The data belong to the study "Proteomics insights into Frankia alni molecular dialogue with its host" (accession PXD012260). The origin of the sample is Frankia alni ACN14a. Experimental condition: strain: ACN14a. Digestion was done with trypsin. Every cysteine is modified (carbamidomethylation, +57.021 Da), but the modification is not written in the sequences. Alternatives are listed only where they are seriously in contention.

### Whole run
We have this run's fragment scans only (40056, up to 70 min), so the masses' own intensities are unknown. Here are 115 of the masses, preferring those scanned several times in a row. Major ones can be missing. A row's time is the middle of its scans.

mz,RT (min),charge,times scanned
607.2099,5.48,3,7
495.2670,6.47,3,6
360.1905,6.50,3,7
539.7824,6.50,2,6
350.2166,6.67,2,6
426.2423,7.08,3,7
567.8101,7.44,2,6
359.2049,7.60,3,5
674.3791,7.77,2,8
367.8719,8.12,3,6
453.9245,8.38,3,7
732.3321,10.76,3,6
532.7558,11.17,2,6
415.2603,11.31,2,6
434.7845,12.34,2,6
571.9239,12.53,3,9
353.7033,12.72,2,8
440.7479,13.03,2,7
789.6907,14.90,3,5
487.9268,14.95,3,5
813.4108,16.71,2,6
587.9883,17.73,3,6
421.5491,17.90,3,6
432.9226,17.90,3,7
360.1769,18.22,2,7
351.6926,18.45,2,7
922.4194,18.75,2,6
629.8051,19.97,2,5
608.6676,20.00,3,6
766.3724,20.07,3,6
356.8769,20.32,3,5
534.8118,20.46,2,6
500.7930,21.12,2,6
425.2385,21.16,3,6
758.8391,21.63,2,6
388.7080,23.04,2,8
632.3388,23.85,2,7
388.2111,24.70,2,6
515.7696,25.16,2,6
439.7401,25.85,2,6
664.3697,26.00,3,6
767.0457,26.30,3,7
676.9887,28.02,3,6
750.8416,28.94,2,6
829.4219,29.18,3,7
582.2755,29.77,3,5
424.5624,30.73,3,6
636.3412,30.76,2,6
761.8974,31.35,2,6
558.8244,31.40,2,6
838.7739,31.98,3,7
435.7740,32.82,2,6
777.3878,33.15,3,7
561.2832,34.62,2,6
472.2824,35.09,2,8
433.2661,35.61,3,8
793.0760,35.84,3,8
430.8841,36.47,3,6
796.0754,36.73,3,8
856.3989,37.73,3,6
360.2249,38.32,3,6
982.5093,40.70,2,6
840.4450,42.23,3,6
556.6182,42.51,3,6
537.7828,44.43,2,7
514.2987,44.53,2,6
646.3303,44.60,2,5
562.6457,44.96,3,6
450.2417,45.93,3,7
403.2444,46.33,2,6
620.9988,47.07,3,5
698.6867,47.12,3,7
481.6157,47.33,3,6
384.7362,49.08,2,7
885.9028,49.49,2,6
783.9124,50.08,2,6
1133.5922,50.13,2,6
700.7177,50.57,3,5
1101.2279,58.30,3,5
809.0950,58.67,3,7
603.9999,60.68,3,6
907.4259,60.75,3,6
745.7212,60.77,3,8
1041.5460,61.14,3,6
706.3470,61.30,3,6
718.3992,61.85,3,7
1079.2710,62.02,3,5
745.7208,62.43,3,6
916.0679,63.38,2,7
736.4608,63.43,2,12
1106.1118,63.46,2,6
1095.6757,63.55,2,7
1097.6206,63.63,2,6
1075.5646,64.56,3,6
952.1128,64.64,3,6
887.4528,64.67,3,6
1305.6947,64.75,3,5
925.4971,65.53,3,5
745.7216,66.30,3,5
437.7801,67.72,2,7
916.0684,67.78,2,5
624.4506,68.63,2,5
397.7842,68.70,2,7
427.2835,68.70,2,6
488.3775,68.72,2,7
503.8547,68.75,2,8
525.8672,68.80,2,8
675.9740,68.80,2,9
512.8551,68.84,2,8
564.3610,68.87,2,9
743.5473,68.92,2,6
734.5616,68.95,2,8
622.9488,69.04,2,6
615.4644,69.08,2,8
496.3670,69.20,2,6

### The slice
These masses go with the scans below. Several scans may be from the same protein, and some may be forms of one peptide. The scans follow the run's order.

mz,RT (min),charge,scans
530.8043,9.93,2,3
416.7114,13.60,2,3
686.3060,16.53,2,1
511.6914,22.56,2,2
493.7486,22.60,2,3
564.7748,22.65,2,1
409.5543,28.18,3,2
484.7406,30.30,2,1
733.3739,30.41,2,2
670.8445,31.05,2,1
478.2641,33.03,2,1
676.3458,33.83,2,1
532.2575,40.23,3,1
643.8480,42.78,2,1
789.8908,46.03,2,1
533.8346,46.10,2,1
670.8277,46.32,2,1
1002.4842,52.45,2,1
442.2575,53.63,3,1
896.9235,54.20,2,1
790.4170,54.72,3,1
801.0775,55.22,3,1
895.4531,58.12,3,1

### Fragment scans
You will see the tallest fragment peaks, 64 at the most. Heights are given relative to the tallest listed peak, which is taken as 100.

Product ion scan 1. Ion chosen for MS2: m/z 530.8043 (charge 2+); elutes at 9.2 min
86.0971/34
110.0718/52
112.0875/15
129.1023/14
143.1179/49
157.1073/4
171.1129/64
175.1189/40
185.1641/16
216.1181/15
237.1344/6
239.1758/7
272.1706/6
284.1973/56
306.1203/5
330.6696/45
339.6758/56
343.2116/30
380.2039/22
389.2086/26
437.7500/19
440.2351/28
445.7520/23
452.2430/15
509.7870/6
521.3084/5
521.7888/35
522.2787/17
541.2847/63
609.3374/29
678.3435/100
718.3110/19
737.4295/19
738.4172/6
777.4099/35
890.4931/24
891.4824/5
Sequences that fit: {"AVLVHTGHAR": "99%"}
Source protein: Metal-dependent hydrolase (FRAAL4470, Q0RHB8)
Peak identities: 678.3435 y6, 171.1129 b2, 541.2847 y5, 284.1973 b3, 339.6758 y6 2+, 110.0718 immonium H, 143.1179 a2, 330.6696 y6-H2O 2+, 175.1189 y1, 777.4099 y7, 86.0971 immonium L/I, 440.2351 y4, 389.2086 y7 2+, 890.4931 y8, 445.7520 y8 2+, 380.2039 y7-H2O 2+, 112.0875 immonium R-NH3, 237.1344 int VH, 157.1073 y1-H2O

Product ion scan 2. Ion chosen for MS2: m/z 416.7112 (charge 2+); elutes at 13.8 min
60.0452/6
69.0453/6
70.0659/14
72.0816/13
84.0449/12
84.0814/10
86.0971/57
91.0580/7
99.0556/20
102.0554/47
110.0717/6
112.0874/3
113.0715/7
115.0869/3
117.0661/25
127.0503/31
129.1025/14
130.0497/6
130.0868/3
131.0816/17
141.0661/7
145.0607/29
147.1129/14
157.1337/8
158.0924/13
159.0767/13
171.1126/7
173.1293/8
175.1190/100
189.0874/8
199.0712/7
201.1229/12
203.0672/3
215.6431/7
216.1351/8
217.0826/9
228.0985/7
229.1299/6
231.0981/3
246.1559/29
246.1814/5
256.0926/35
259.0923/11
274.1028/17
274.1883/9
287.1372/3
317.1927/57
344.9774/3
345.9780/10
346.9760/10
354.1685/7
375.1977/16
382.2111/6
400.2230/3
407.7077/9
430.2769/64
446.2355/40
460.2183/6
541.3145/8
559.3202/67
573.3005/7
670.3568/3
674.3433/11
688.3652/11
Sequences that fit: {"GSEELAAR": "99%"}
Source protein: 2-dehydro-3-deoxyglucarate aldolase (garL, Q0RKA4)
Peak identities: 175.1190 y1, 559.3202 y5, 430.2769 y4, 317.1927 y3, 86.0971 immonium L/I, 102.0554 immonium E, 256.0926 b3-H2O, 127.0503 b2-H2O, 145.0607 b2, 246.1559 y2, 117.0661 a2, 274.1028 b3, 158.0924 y1-NH3, 84.0449 immonium E-H2O, 259.0923 int EE, 688.3652 y6, 407.7077 precursor-H2O 2+, 217.0826 int SE, 189.0874 int SE-CO, 541.3145 y5-H2O, 215.6431 y4 2+, 199.0712 int SE-H2O, 229.1299 y2-NH3, 60.0452 immonium S, 670.3568 y6-H2O, 231.0981 int EE-CO, 112.0874 immonium R-NH3

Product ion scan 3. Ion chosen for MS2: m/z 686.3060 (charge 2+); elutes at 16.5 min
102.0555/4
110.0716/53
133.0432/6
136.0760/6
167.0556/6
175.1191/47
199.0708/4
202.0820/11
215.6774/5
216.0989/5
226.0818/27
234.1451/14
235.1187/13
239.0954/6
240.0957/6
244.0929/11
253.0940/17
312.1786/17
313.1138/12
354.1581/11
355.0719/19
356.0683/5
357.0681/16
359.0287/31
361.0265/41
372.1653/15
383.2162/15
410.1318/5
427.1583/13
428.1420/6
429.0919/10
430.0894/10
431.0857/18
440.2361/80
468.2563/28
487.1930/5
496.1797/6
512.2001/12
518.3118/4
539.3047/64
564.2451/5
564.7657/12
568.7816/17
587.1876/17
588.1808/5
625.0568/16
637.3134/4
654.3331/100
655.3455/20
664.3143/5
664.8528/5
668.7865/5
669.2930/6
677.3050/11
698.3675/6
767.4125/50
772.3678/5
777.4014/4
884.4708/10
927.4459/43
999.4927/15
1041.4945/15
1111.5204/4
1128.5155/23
Sequences that fit: {"ENSNCIDVGAHR": "99%"}
Source protein: Methyltransferase FkbM domain-containing protein (FRAAL6433, Q0RBX4)
Peak identities: 654.3331 y6, 440.2361 y4, 539.3047 y5, 110.0716 immonium H, 767.4125 y7, 175.1191 y1, 927.4459 y8, 226.0818 b2-H2O, 1128.5155 y10, 312.1786 y2, 587.1876 b5-H2O, 1041.4945 y9, 383.2162 y3, 427.1583 b4-H2O, 313.1138 b3-H2O, 564.7657 y10 2+, 677.3050 precursor-H2O 2+, 202.0820 int NS, 244.0929 b2, 133.0432 immonium C(cam), 428.1420 b4-NH3, 216.0989 a2, 102.0555 a1
Probably mixed in: AYHDSVVMPHSK/2 at m/z 685.83, with 234.1451 y2, 372.1653 b3, 468.2563 y4, 487.1930 b4, 698.3675 y6, 772.3678 b7, 884.4708 y8, 999.4927 y9

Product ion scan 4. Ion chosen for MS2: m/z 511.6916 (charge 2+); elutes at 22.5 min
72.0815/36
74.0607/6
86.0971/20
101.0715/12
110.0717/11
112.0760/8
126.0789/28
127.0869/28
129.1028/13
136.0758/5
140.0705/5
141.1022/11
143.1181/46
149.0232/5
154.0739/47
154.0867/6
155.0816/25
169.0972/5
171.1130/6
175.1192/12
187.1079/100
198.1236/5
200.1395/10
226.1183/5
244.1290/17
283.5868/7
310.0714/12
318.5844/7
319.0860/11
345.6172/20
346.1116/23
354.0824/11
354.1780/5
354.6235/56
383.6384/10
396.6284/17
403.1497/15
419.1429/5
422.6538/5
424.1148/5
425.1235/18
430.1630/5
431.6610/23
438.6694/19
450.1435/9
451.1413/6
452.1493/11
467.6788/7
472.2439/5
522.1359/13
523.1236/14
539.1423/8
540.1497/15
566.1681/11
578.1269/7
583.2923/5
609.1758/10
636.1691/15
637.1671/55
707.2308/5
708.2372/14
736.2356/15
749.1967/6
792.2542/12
Sequences that fit: none found

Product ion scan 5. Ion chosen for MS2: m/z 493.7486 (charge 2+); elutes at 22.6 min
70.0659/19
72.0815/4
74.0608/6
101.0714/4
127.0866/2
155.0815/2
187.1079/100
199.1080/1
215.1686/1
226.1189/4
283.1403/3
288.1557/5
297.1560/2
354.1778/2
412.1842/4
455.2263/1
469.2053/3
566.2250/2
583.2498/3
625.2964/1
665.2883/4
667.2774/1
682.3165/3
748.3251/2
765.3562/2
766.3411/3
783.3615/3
Sequences that fit: none found

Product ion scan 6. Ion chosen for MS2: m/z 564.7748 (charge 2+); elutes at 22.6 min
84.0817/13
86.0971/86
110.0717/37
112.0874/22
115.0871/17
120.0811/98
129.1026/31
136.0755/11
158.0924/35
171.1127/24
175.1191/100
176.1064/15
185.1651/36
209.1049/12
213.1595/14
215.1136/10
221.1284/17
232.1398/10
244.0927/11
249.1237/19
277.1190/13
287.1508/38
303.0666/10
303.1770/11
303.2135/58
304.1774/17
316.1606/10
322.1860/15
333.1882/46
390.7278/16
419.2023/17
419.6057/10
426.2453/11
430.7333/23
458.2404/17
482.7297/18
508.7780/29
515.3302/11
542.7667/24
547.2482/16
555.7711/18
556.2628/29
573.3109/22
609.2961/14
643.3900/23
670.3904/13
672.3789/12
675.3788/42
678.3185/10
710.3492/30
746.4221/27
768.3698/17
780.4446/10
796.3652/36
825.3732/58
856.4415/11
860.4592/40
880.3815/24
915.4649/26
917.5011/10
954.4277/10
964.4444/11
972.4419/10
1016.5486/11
Sequences that fit: {"FRDTFETGR": "99%"}
Source protein: Methyltransferase FkbM domain-containing protein (FRAAL6433, Q0RBX4)
Peak identities: 175.1191 y1, 120.0811 immonium F, 825.3732 y7, 333.1882 y3, 287.1508 b2-NH3, 796.3652 b6, 158.0924 y1-NH3, 710.3492 y6, 556.2628 precursor-NH3 2+, 880.3815 b7-NH3, 112.0874 immonium R-NH3, 249.1237 int TF, 555.7711 precursor-H2O 2+, 482.7297 y8-NH3 2+, 221.1284 int TF-CO, 304.1774 b2, 419.2023 b3, 768.3698 a6, 609.2961 y5, 277.1190 int FE, 964.4444 y8-NH3, 316.1606 y3-NH3, 954.4277 b8, 215.1136 y2-NH3, 232.1398 y2

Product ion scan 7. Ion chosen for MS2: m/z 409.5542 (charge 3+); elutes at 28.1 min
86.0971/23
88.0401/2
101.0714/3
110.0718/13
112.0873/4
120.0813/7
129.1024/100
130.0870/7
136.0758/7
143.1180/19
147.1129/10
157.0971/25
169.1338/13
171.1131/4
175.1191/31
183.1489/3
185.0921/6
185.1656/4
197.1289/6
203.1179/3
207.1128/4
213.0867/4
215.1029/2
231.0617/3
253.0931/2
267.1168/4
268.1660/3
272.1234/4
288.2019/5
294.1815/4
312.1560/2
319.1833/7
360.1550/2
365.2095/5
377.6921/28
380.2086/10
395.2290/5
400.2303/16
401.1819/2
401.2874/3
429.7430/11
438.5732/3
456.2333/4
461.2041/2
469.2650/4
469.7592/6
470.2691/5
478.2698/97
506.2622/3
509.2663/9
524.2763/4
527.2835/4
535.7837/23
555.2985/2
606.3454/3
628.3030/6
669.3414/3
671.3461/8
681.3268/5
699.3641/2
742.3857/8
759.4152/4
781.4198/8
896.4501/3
Sequences that fit: {"GVDPVALERDR": "99%"}
Source protein: Acyl-ACP desaturase (FRAAL0670, Q0RSW0)
Peak identities: 129.1024 a2, 478.2698 y8 2+, 175.1191 y1, 157.0971 b2, 86.0971 immonium L/I, 535.7837 y9 2+, 143.1180 int VA-CO, 169.1338 int PV-CO, 429.7430 y7 2+, 380.2086 y6 2+, 742.3857 y6-NH3, 671.3461 y5-NH3, 319.1833 y8 3+, 185.0921 int DP-CO, 469.7592 y8-NH3 2+, 197.1289 int PV, 470.2691 int ALER, 112.0873 immonium R-NH3, 272.1234 b3, 759.4152 y6, 171.1131 int VA, 213.0867 int DP, 268.1660 int PVA, 312.1560 int VDP, 215.1029 int VD, 88.0401 immonium D

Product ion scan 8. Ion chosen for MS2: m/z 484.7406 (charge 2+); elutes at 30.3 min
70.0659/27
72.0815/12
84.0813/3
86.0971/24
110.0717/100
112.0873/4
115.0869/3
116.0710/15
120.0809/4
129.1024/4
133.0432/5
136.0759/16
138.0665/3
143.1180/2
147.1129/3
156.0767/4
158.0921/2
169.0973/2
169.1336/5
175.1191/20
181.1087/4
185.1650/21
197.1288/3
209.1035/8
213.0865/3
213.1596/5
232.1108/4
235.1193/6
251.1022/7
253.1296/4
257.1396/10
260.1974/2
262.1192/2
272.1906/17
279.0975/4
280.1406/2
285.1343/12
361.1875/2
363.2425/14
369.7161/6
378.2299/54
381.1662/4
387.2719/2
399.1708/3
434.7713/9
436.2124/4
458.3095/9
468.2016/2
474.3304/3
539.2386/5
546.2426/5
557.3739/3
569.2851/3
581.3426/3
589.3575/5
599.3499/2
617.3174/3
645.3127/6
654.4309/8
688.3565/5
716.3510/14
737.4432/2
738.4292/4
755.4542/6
Sequences that fit: {"HFNFVAHP": "99%"}
Source protein: Methyltransferase FkbM domain-containing protein (FRAAL6433, Q0RBX4)
Peak identities: 110.0717 immonium H, 70.0659 immonium P, 116.0710 y1, 716.3510 b6, 72.0815 immonium V, 285.1343 b2, 257.1396 a2, 235.1193 y2-H2O, 645.3127 b5, 688.3565 a6, 546.2426 b4, 253.1296 y2, 381.1662 b3-H2O, 120.0809 immonium F, 617.3174 a5, 361.1875 int NFV

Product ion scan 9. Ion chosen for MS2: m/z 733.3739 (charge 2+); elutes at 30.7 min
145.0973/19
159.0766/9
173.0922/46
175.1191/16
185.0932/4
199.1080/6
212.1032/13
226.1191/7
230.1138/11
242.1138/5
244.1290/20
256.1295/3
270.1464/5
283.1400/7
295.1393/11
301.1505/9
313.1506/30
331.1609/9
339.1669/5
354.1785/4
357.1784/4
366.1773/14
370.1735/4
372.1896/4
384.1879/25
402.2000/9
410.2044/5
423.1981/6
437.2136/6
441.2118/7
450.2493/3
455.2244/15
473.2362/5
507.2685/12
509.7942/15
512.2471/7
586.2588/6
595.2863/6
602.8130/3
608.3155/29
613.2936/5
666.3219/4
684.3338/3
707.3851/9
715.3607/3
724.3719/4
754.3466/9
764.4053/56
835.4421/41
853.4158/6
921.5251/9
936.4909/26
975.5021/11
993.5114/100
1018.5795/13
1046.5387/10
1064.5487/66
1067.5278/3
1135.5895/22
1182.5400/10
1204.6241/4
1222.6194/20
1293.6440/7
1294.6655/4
Sequences that fit: {"TAASAAGTAGVTGGAFR": "99%"}
Source protein: 2-dehydro-3-deoxyglucarate aldolase (garL, Q0RKA4)
Peak identities: 993.5114 y11, 1064.5487 y12, 764.4053 y8, 173.0922 b2, 835.4421 y9, 313.1506 b4-H2O, 608.3155 y6, 936.4909 y10, 384.1879 b5-H2O, 1135.5895 y13, 244.1290 b3, 1222.6194 y14, 145.0973 a2, 175.1191 y1, 455.2244 b6-H2O, 212.1032 int AAS-H2O, 507.2685 y5, 975.5021 y11-H2O, 230.1138 int AAS, 1046.5387 y12-H2O, 331.1609 b4, 707.3851 y7, 402.2000 b5, 159.0766 int AS, 301.1505 int AASA, 226.1191 b3-H2O, 512.2471 b7-H2O, 1293.6440 y15, 613.2936 b8-H2O, 473.2362 b6, 724.3719 precursor-H2O 2+, 602.8130 y14-H2O 2+, 450.2493 y4, 684.3338 b9-H2O

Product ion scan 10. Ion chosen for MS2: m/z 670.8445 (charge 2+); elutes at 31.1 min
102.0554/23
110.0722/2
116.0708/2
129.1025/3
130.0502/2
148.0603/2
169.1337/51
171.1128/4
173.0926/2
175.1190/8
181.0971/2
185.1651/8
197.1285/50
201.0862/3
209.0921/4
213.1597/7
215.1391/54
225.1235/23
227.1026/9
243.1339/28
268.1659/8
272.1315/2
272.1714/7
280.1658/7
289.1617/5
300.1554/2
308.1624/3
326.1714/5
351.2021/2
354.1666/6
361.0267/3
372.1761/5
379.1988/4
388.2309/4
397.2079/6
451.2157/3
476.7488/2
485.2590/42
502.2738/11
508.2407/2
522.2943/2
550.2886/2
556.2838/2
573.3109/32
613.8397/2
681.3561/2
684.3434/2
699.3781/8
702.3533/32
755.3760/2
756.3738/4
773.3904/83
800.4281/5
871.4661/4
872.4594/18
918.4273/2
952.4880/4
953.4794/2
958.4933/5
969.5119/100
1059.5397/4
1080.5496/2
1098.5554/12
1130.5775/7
Sequences that fit: {"ELEPVAEANVNR": "99%"}
Source protein: Acyl-ACP desaturase (FRAAL0670, Q0RSW0)
Peak identities: 969.5119 y9, 773.3904 y7, 215.1391 a2, 169.1337 int PV-CO, 197.1285 int PV, 485.2590 y9 2+, 573.3109 y5, 702.3533 y6, 243.1339 b2, 225.1235 b2-H2O, 102.0554 a1, 872.4594 y8, 1098.5554 y10, 502.2738 y4, 227.1026 int EP, 175.1190 y1, 268.1659 int PVA, 397.2079 int EPVA, 354.1666 b3-H2O, 289.1617 y2, 372.1761 b3, 326.1714 int EPV, 171.1128 int VA, 388.2309 y3, 952.4880 y9-NH3, 209.0921 int EP-H2O, 451.2157 b4-H2O, 308.1624 int EPV-H2O, 201.0862 int AE, 1080.5496 y10-H2O, 550.2886 b5-H2O, 684.3434 y6-H2O, 476.7488 y9-NH3 2+, 173.0926 int AE-CO, 556.2838 y5-NH3, 755.3760 y7-H2O, 300.1554 int VAE

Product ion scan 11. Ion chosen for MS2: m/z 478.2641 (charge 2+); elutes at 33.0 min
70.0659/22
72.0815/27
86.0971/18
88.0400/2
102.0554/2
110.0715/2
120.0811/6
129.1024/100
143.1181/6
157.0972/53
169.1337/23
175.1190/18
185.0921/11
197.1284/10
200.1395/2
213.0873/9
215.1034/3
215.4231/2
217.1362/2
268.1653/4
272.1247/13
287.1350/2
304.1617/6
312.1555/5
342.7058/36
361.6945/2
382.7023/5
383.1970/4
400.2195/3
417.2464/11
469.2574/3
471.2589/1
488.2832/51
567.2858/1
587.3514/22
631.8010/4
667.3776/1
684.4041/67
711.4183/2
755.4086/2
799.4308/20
Relative to scan 7, the neutral mass is about 271.13 Da lighter. Shared peaks include scan 7's b2, b3 and y1. Shifted by that mass, divided by the ion's charge: scan 7's y6 to 488.2832 (y4 here), y8 2+ to 342.7058 (y6 2+ here), y9 2+ to 400.2195 (y7 2+ here).
Sequences that fit: {"GVDPVALER": "99%"}
Source protein: Acyl-ACP desaturase (FRAAL0670, Q0RSW0)
Peak identities: 129.1024 a2, 684.4041 y6, 157.0972 b2, 488.2832 y4, 342.7058 y6 2+, 72.0815 immonium V, 169.1337 int PV-CO, 70.0659 immonium P, 587.3514 y5, 799.4308 y7, 175.1190 y1, 86.0971 immonium L/I, 272.1247 b3, 417.2464 y3, 185.0921 int DP-CO, 197.1284 int PV, 213.0873 int DP, 304.1617 y2, 312.1555 int VDP, 268.1653 int PVA, 469.2574 precursor-H2O 2+, 215.1034 int VD, 400.2195 y7 2+, 287.1350 y2-NH3, 102.0554 immonium E, 88.0400 immonium D, 667.3776 y6-NH3, 471.2589 y4-NH3

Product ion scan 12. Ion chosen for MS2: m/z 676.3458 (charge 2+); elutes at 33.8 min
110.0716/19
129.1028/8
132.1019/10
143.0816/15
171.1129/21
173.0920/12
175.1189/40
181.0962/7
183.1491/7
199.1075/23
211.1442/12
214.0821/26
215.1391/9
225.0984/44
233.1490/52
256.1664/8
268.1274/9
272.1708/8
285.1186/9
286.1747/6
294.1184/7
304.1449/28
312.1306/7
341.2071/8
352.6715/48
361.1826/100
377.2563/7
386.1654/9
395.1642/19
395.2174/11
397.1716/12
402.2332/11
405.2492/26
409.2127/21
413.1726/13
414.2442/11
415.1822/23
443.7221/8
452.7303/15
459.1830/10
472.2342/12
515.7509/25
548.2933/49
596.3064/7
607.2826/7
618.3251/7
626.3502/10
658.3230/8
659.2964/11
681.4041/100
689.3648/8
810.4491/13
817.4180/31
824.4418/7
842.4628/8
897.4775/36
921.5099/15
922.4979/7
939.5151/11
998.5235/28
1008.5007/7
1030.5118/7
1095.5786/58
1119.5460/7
Sequences that fit: {"SHSTPPPISGSATL": "99%"}
Source protein: 2-dehydro-3-deoxyglucarate aldolase (garL, Q0RKA4)
Peak identities: 233.1490 y2, 352.6715 b7 2+, 225.0984 b2, 817.4180 b8, 405.2492 int PPPI, 515.7509 b11-H2O 2+, 409.2127 b8 2+, 395.1642 b4-H2O, 110.0716 immonium H, 452.7303 b9 2+, 921.5099 y10-H2O, 413.1726 b4, 472.2342 b10-H2O 2+, 939.5151 y10, 132.1019 y1, 215.1391 y2-H2O, 842.4628 y9, 443.7221 b9-H2O 2+, 312.1306 b3, 607.2826 b6, 824.4418 y9-H2O, 1119.5460 b12, 294.1184 b3-H2O, 286.1747 y3-H2O
Probably mixed in: AALPTSEPAVAAPR/2 at m/z 675.87, with 143.0816 b2, 175.1189 y1, 256.1664 b3, 272.1708 y2, 414.2442 y4, 681.4041 y7, 810.4491 y8, 897.4775 y9, 998.5235 y10, 1095.5786 y11

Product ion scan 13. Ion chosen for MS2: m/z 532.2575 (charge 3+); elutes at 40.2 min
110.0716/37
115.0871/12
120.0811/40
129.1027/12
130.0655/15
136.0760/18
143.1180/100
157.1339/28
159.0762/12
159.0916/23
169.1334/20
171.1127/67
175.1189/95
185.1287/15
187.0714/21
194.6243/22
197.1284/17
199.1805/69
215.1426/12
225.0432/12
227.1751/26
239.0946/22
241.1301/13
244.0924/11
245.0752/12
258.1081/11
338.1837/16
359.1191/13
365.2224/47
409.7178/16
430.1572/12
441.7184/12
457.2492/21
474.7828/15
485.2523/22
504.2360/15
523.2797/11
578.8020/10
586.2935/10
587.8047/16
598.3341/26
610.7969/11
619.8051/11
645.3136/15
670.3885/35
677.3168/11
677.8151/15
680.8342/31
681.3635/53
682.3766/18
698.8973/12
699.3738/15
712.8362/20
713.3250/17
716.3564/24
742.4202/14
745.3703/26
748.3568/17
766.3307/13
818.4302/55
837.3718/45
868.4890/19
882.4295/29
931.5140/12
Sequences that fit: {"VAADENLHM(ox)IFYR": "90%"}
Source protein: Acyl-ACP desaturase (FRAAL0670, Q0RSW0)
Peak identities: 143.1180 a2, 175.1189 y1, 171.1127 b2, 818.4302 y6-CH4SO, 120.0811 immonium F, 110.0716 immonium H, 680.8342 y11-CH4SO 2+, 882.4295 y6, 598.3341 y4, 745.3703 y5, 716.3564 y12-CH4SO 2+, 485.2523 y3, 712.8362 y11 2+, 136.0760 immonium Y, 748.3568 y12 2+, 338.1837 y2, 587.8047 y9-CH4SO 2+, 409.7178 y6-CH4SO 2+, 645.3136 y10-CH4SO 2+, 677.8151 y10 2+ M+1, 359.1191 int DEN, 441.7184 y6 2+, 430.1572 int ADEN, 931.5140 y7-CH4SO, 258.1081 int AAD, 677.3168 y10 2+, 610.7969 y9-H2O 2+, 619.8051 y9 2+

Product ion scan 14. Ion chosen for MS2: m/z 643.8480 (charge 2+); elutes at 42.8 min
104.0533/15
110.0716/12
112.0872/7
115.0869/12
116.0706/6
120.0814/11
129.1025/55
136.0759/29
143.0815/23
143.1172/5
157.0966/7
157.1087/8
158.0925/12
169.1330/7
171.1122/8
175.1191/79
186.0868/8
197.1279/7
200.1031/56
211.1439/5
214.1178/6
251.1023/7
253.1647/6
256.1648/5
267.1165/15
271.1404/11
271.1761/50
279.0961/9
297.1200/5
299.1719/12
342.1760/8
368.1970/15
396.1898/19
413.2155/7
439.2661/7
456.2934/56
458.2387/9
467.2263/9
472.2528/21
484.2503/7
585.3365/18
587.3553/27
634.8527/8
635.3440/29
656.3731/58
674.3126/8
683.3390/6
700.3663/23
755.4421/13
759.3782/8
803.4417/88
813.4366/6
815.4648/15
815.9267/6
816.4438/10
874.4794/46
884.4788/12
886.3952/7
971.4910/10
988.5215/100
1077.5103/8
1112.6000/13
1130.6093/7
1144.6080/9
Sequences that fit: {"AAGVNAFAEPLAR": "99%"}
Source protein: 2-dehydro-3-deoxyglucarate aldolase (garL, Q0RKA4)
Peak identities: 988.5215 y9, 803.4417 y7, 175.1191 y1, 656.3731 y6, 200.1031 b3, 456.2934 y4, 129.1025 int GV-CO, 271.1761 a4, 874.4794 y8, 143.0815 b2, 396.1898 b5-NH3, 585.3365 y5, 115.0869 a2, 299.1719 b4, 158.0925 y1-NH3, 120.0814 immonium F, 271.1404 int GVN, 971.4910 y9-NH3, 1144.6080 y11, 467.2263 b6-NH3, 186.0868 int NA, 342.1760 int AGVN, 157.1087 y1-H2O, 484.2503 b6, 157.0966 int GV, 413.2155 b5, 112.0872 immonium R-NH3, 439.2661 y4-NH3, 214.1178 int VN, 211.1439 int PL

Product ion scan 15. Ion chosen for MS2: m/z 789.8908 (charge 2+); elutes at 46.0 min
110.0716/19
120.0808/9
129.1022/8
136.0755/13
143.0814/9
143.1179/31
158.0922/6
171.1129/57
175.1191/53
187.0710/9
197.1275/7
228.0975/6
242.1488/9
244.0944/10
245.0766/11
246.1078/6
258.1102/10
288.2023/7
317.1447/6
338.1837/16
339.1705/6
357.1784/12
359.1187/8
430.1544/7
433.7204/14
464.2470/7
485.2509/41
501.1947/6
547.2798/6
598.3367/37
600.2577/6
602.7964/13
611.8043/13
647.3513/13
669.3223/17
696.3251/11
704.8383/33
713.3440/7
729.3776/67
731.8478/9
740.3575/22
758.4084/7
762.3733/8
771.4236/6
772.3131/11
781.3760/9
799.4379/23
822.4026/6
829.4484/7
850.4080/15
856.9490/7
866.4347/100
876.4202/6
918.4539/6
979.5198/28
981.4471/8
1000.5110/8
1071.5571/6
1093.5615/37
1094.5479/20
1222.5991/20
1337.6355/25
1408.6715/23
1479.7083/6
Against scan 13, this peptide measures about 15.98 Da lighter. Recurring here: scan 13's b2, y1, y2, y3 and y4. Moved by the same mass, divided by the ion's charge: that scan's y5 to 729.3776, y6 to 866.4347, y6 2+ to 433.7204, y9 2+ to 611.8043, y10 2+ to 669.3223.
Sequences that fit: {"VAADENLHMIFYR": "99%"}
Source protein: Acyl-ACP desaturase (FRAAL0670, Q0RSW0)
Peak identities: 866.4347 y6, 729.3776 y5, 171.1129 b2, 175.1191 y1, 485.2509 y3, 1093.5615 y8, 598.3367 y4, 704.8383 y11 2+, 143.1179 a2, 979.5198 y7, 1337.6355 y10, 1408.6715 y11, 740.3575 y12 2+, 1222.5991 y9, 110.0716 immonium H, 669.3223 y10 2+, 338.1837 y2, 850.4080 b8, 433.7204 y6 2+, 136.0755 immonium Y, 602.7964 y9-H2O 2+, 611.8043 y9 2+, 357.1784 b4, 696.3251 b7-NH3, 245.0766 int DE, 244.0944 int EN, 258.1102 int AAD, 143.0814 int AA, 781.3760 precursor-NH3 2+, 242.1488 b3, 731.8478 y12-NH3 2+, 120.0808 immonium F, 187.0710 int AD, 981.4471 b9, 359.1187 int DEN, 430.1544 int ADEN, 713.3440 b7, 600.2577 b6, 339.1705 b4-H2O, 547.2798 y8 2+, 1479.7083 y12, 158.0922 y1-NH3

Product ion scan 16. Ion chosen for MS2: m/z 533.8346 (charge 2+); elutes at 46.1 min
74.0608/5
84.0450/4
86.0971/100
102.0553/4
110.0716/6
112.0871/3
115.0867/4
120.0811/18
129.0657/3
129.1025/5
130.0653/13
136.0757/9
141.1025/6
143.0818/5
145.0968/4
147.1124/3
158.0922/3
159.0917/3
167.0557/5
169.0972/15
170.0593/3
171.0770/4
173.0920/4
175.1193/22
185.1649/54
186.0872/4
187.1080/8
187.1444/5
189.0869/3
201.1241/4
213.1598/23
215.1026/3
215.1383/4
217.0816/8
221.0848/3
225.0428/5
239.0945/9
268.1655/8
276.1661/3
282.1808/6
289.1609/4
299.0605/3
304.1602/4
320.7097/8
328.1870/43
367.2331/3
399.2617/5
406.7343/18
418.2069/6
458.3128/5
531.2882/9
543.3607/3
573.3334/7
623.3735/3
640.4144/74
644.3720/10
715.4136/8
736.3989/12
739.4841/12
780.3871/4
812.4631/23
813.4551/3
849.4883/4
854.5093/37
Sequences that fit: {"LVDVPAVVVR": "99%"}
Source protein: Metal-dependent hydrolase (FRAAL4470, Q0RHB8)
Peak identities: 86.0971 immonium L/I, 640.4144 y6, 185.1649 a2, 328.1870 b3, 854.5093 y8, 213.1598 b2, 175.1193 y1, 169.0972 int PA, 739.4841 y7, 320.7097 y6 2+, 187.1080 int VD-CO, 268.1655 int VPA, 141.1025 int PA-CO, 543.3607 y5, 215.1026 int VD, 158.0922 y1-NH3, 112.0871 immonium R-NH3, 367.2331 int VPAV
Probably mixed in: AALPALIEGGR/2 at m/z 534.31, with 143.0818 b2, 289.1609 y3, 418.2069 y4, 531.2882 y5, 644.3720 y6, 715.4136 y7, 812.4631 y8

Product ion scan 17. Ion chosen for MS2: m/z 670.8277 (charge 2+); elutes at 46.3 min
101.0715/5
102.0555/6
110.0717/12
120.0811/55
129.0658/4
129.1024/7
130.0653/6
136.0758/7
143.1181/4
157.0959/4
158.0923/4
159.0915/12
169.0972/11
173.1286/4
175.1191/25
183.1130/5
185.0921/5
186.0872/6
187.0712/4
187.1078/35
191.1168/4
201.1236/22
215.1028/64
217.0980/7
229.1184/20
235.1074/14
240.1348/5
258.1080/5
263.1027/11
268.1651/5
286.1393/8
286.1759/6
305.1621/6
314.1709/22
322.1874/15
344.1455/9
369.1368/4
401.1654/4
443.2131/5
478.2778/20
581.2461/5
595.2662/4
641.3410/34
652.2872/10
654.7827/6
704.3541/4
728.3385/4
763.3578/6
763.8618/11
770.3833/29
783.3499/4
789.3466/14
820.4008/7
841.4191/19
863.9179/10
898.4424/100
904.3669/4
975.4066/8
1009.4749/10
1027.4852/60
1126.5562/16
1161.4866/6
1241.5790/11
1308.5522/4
Sequences that fit: {"VDVEGAEYGVFR": "99%"}
Source protein: Methyltransferase FkbM domain-containing protein (FRAAL6433, Q0RBX4)
Peak identities: 898.4424 y8, 215.1028 b2, 1027.4852 y9, 120.0811 immonium F, 187.1078 a2, 641.3410 y5, 770.3833 y6, 175.1191 y1, 201.1236 int VE-CO, 314.1709 b3, 229.1184 int VE, 478.2778 y4, 841.4191 y7, 1126.5562 y10, 322.1874 y2, 1241.5790 y11, 1009.4749 y9-H2O, 344.1455 int DVE, 286.1393 int VEG, 129.1024 int GV-CO, 136.0758 immonium Y, 102.0555 immonium E, 305.1621 y2-NH3, 286.1759 a3, 101.0715 int GA-CO, 443.2131 b4, 258.1080 int EGA, 158.0923 y1-NH3, 401.1654 int DVEG, 157.0959 int GV, 187.0712 int EG, 129.0658 int GA
Probably mixed in: FDGQASVFWADHGPCYR/3 at m/z 671.63, with 263.1027 b2, 595.2662 y4, 652.2872 y5, 789.3466 y6, 975.4066 y8, 1161.4866 y9, 1308.5522 y10

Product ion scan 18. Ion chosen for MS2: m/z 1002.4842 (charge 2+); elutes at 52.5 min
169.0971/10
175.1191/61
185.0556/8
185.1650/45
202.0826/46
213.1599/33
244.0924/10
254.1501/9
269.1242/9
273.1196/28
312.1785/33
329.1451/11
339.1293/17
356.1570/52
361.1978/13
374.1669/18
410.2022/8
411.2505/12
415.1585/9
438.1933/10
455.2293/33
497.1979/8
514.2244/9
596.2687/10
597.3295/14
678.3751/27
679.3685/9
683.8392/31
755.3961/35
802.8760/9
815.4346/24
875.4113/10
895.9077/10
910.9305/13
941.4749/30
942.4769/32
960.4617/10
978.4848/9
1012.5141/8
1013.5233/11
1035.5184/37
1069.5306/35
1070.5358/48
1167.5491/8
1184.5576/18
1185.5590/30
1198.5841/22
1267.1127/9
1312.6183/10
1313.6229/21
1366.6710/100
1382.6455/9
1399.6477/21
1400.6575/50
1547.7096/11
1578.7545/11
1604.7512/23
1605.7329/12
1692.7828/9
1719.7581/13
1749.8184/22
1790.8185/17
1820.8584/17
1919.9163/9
Sequences that fit: {"VIADGFSQ(deam)DGAWGTWVHR selected as M+1": "85%"}
Source protein: Acyl-ACP desaturase (FRAAL0670, Q0RSW0)
Peak identities: 175.1191 y1, 1400.6575 y12, 1070.5358 y9 M+1, 185.1650 a2, 755.3961 y6, 1069.5306 y9, 312.1785 y2, 213.1599 b2, 942.4769 y7 M+1, 941.4749 y7, 1185.5590 y10 M+1, 1604.7512 y14, 1313.6229 y11, 1184.5576 y10, 1790.8185 y16, 597.3295 y4, 1719.7581 y15, 411.2505 y3, 1547.7096 y13, 1013.5233 y8 M+1, 895.9077 y16 2+, 244.0924 int ADG, 1382.6455 y12-H2O, 802.8760 y14 2+, 1012.5141 y8, 1167.5491 y10-NH3

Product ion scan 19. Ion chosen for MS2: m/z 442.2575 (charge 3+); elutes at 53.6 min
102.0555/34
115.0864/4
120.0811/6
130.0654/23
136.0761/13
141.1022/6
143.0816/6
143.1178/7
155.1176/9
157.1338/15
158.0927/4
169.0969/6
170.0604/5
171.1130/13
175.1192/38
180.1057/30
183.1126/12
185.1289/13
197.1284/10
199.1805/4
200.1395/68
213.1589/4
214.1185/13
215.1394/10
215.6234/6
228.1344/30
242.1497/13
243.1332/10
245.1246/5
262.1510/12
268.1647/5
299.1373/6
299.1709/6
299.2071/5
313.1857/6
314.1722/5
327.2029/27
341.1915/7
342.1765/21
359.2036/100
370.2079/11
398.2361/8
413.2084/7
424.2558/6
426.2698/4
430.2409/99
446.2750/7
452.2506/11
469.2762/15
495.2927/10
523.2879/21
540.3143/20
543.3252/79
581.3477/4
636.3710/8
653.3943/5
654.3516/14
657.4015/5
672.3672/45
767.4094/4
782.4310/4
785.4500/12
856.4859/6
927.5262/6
Sequences that fit: {"NLVAAALEIAPSR": "99%"}
Source protein: Acyl-ACP desaturase (FRAAL0670, Q0RSW0)
Peak identities: 359.2036 y3, 430.2409 y4, 543.3252 y5, 200.1395 a2, 672.3672 y6, 175.1192 y1, 102.0555 immonium E, 228.1344 b2, 180.1057 y3 2+, 327.2029 b3, 342.1765 y3-NH3, 523.2879 b6-NH3, 540.3143 b6, 469.2762 b5, 157.1338 int AL-CO, 654.3516 y6-H2O, 214.1185 int AAA, 171.1130 int VA, 185.1289 int AL, 242.1497 int VAA, 785.4500 y7, 262.1510 y2, 452.2506 b5-NH3, 215.1394 int LE-CO, 243.1332 int LE, 398.2361 b4, 636.3710 b7-NH3, 341.1915 y3-H2O, 143.1178 int VA-CO, 313.1857 int VAAA, 169.0969 int AP, 856.4859 y8, 141.1022 int AP-CO, 927.5262 y9, 143.0816 int AA, 215.6234 y4 2+, 653.3943 b7, 314.1722 int ALE, 299.2071 a3, 245.1246 y2-NH3, 213.1589 int LV, 115.0864 int AA-CO, 158.0927 y1-NH3

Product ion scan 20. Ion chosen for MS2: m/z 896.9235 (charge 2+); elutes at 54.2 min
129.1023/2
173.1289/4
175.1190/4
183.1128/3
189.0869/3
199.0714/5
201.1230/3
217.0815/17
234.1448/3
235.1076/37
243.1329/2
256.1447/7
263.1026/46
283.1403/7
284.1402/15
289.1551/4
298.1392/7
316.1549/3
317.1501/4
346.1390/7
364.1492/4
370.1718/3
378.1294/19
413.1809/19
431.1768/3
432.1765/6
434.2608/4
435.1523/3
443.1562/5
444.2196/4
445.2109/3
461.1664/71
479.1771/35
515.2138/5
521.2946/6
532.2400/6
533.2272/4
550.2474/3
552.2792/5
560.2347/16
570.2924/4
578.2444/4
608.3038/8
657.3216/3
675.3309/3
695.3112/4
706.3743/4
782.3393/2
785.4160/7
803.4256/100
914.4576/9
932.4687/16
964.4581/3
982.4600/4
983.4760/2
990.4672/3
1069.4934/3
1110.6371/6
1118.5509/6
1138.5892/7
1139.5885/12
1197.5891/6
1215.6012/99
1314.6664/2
Sequences that fit: {"DFDTVPWEPGQSSLSK": "99%"}
Source protein: Acyl-ACP desaturase (FRAAL0670, Q0RSW0)
Peak identities: 803.4256 y8, 1215.6012 y11, 461.1664 b4-H2O, 263.1026 b2, 235.1076 a2, 479.1771 b4, 378.1294 b3, 413.1809 int PWE, 217.0815 int DT, 560.2347 b5-H2O, 932.4687 y9, 284.1402 int PW, 914.4576 y9-H2O, 608.3038 y11 2+, 283.1403 int PGQ, 785.4160 y8-H2O, 256.1447 int PW-CO, 346.1390 int FDT-H2O, 1197.5891 y11-H2O, 1118.5509 y10, 521.2946 y5, 199.0714 int DT-H2O, 578.2444 b5, 570.2924 int PGQSSL, 706.3743 y7, 695.3112 int PWEPGQ, 173.1289 int TV-CO, 434.2608 y4, 364.1492 int FDT, 370.1718 int PGQS, 550.2474 a5, 201.1230 int TV, 234.1448 y2, 189.0869 int DT-CO, 183.1128 int TV-H2O, 1314.6664 y12, 129.1023 y1-H2O

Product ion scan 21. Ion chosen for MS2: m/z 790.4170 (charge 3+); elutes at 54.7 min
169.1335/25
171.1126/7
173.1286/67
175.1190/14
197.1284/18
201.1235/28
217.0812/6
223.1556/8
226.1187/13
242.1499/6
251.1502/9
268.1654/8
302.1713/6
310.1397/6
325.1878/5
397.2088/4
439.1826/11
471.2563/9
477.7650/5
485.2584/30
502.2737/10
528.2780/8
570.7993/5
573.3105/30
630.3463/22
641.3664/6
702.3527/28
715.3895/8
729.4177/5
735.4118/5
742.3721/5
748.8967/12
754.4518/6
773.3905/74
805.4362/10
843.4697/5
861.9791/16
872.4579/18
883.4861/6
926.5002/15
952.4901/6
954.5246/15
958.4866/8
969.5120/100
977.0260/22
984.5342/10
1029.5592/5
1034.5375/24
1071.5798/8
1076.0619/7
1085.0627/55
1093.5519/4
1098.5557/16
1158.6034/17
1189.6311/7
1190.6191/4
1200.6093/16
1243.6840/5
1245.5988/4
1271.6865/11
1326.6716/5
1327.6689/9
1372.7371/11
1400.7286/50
Against scan 10, the neutral mass is about 1028.55 Da heavier. Shared peaks include scan 10's y4, y5, y6, y7, y8, y9, y9 2+ and y10. Shifted by that mass: that scan's b2 to 1271.6865 (b11 here), b3 to 1400.7286 (b12 here).
Sequences that fit: {"SLTDTELIRELEPVAEANVNR": "99%"}
Source protein: Acyl-ACP desaturase (FRAAL0670, Q0RSW0)
Peak identities: 969.5120 y9, 773.3905 y7, 173.1286 a2, 1085.0627 y19 2+, 1400.7286 b12, 573.3105 y5, 485.2584 y9 2+, 201.1235 b2, 702.3527 y6, 169.1335 int PV-CO, 1034.5375 y18 2+, 977.0260 y17 2+, 872.4579 y8, 197.1284 int PV, 1158.6034 b10, 1098.5557 y10, 861.9791 y15 2+, 926.5002 y16 2+, 175.1190 y1, 748.8967 y13 2+, 1372.7371 a12, 1271.6865 b11, 805.4362 y14 2+, 502.2737 y4, 528.2780 int RELE, 268.1654 int PVA, 171.1126 int VA, 1076.0619 y19-H2O 2+, 217.0812 int TD, 302.1713 b3, 952.4901 y9-NH3, 570.7993 b10-H2O 2+, 1243.6840 a11, 1029.5592 b9, 397.2088 int EPVA

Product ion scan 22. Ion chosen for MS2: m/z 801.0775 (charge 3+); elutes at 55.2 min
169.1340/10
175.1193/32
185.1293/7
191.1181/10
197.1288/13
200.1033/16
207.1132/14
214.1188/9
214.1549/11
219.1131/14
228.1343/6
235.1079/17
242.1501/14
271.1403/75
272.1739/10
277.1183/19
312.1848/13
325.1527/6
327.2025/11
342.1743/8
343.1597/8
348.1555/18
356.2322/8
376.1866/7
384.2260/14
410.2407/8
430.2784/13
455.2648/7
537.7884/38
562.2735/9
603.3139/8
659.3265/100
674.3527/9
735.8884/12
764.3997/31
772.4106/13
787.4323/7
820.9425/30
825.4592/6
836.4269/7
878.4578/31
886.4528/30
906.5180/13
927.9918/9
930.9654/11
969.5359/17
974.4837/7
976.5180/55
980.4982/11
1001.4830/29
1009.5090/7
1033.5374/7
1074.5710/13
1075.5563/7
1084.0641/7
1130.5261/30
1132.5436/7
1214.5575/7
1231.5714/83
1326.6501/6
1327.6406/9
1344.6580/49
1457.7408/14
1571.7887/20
Sequences that fit: {"AAQIAFEVNLLTEDNLPSYHR": "99%"}
Source protein: Acyl-ACP desaturase (FRAAL0670, Q0RSW0)
Peak identities: 659.3265 y5, 1231.5714 y10, 271.1403 b3, 1344.6580 y11, 175.1193 y1, 886.4528 y7, 1130.5261 y9, 1001.4830 y8, 1571.7887 y13, 277.1183 int FE, 348.1555 int AFE, 200.1033 int AQ, 242.1501 int QI, 1457.7408 y12, 384.2260 b4, 219.1131 int AF, 772.4106 y6, 327.2025 int VNL, 214.1549 int QI-CO, 191.1181 int AF-CO, 562.2735 y4, 214.1188 int VN, 1327.6406 y11-NH3, 343.1597 int EVN, 356.2322 a4, 376.1866 int FEV, 1009.5090 y17 2+, 455.2648 b5, 185.1293 int IA, 1326.6501 y11-H2O, 325.1527 int EVN-H2O, 228.1343 int NL

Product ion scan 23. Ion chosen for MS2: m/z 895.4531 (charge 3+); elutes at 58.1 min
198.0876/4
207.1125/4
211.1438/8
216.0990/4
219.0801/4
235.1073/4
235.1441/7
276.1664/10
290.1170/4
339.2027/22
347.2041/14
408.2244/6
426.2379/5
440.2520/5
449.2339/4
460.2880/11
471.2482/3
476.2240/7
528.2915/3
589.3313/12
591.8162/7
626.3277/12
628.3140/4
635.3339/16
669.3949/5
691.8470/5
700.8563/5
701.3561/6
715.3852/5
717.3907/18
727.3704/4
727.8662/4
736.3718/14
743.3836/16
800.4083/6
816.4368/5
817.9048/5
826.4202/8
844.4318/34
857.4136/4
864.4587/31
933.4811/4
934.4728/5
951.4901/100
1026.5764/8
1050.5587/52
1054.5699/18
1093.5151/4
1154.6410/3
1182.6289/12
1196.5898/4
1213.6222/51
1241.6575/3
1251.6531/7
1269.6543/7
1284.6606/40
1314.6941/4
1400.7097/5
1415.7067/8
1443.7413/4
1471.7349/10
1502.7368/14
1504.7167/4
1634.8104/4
Sequences that fit: {"GFDRPGITPLQSMAYVSFQELATR": "99%"}
Source protein: Acyl-ACP desaturase (FRAAL0670, Q0RSW0)
Peak identities: 951.4901 y8, 1050.5587 y9, 1213.6222 y10, 1284.6606 y11, 844.4318 b8, 864.4587 y7, 339.2027 int PLQ, 717.3907 y6, 1054.5699 b10, 635.3339 b12 2+, 743.3836 b7, 347.2041 y3, 736.3718 b14 2+, 1502.7368 y13, 626.3277 b12-H2O 2+, 1182.6289 b11, 589.3313 y5, 460.2880 y4, 1471.7349 b14, 276.1664 y2, 1415.7067 y12, 1026.5764 a10, 826.4202 b8-H2O, 211.1438 int PL, 591.8162 b11 2+, 1269.6543 b12, 1251.6531 b12-H2O, 476.2240 b4, 701.3561 b13 2+ M+1, 691.8470 b13-H2O 2+, 817.9048 b15 2+, 715.3852 a7, 934.4728 y8-NH3, 1400.7097 b13, 700.8563 b13 2+, 440.2520 int TPLQ, 426.2379 int PLQS, 816.4368 a8, 207.1125 int AY-CO, 235.1073 int AY, 1443.7413 a14, 933.4811 y8-H2O, 290.1170 int SMA, 1634.8104 b15, 219.0801 int SM, 727.8662 b14-NH3 2+, 216.0990 int QS, 727.3704 b14-H2O 2+, 628.3140 int PLQSMA, 198.0876 int QS-H2O, 1196.5898 y10-NH3, 1241.6575 a12, 471.2482 b9 2+, 1154.6410 a11

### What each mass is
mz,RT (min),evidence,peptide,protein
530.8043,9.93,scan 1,AVLVHTGHAR,Metal-dependent hydrolase (Q0RHB8)
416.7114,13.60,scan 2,GSEELAAR,garL
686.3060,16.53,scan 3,ENSNCIDVGAHR,Methyltransferase FkbM domain-containing protein (Q0RBX4)
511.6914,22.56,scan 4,not assigned,-
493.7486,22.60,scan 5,not assigned,-
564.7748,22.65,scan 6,FRDTFETGR,Methyltransferase FkbM domain-containing protein (Q0RBX4)
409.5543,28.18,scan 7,GVDPVALERDR,Acyl-ACP desaturase (Q0RSW0)
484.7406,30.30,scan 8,HFNFVAHP,Methyltransferase FkbM domain-containing protein (Q0RBX4)
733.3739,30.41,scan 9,TAASAAGTAGVTGGAFR,garL
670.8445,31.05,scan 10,ELEPVAEANVNR,Acyl-ACP desaturase (Q0RSW0)
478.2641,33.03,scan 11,GVDPVALER,Acyl-ACP desaturase (Q0RSW0)
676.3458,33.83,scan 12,SHSTPPPISGSATL,garL
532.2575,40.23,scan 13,VAADENLHM(ox)IFYR,Acyl-ACP desaturase (Q0RSW0)
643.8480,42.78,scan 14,AAGVNAFAEPLAR,garL
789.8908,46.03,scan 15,VAADENLHMIFYR,Acyl-ACP desaturase (Q0RSW0)
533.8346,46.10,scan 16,LVDVPAVVVR,Metal-dependent hydrolase (Q0RHB8)
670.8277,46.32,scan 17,VDVEGAEYGVFR,Methyltransferase FkbM domain-containing protein (Q0RBX4)
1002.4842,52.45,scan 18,VIADGFSQ(deam)DGAWGTWVHR selected as M+1,Acyl-ACP desaturase (Q0RSW0)
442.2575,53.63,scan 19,NLVAAALEIAPSR,Acyl-ACP desaturase (Q0RSW0)
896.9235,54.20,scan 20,DFDTVPWEPGQSSLSK,Acyl-ACP desaturase (Q0RSW0)
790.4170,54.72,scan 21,SLTDTELIRELEPVAEANVNR,Acyl-ACP desaturase (Q0RSW0)
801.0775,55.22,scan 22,AAQIAFEVNLLTEDNLPSYHR,Acyl-ACP desaturase (Q0RSW0)
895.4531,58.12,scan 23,GFDRPGITPLQSMAYVSFQELATR,Acyl-ACP desaturase (Q0RSW0)

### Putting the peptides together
- Scans 1 and 16: 2 peptides of Metal-dependent hydrolase (FRAAL4470, Q0RHB8). These scans cover residues 85-94 and 116-125 of its 223 residues.
- Scans 2, 9, 12 and 14: 4 peptides of 2-dehydro-3-deoxyglucarate aldolase (garL, Q0RKA4). These scans cover residues 7-23, 225-237, 259-266 and 274-287 of its 287 residues.
- Scans 3, 6, 8 and 17: 4 peptides of Methyltransferase FkbM domain-containing protein (FRAAL6433, Q0RBX4). These scans cover residues 38-49, 148-159 and 216-232 of its 232 residues.
- Scans 7, 10, 11, 13, 15, 18, 19, 20, 21, 22 and 23: 10 peptides of Acyl-ACP desaturase (FRAAL0670, Q0RSW0). These scans cover residues 3-23, 44-98, 119-129, 136-159 and 181-206 of its 312 residues.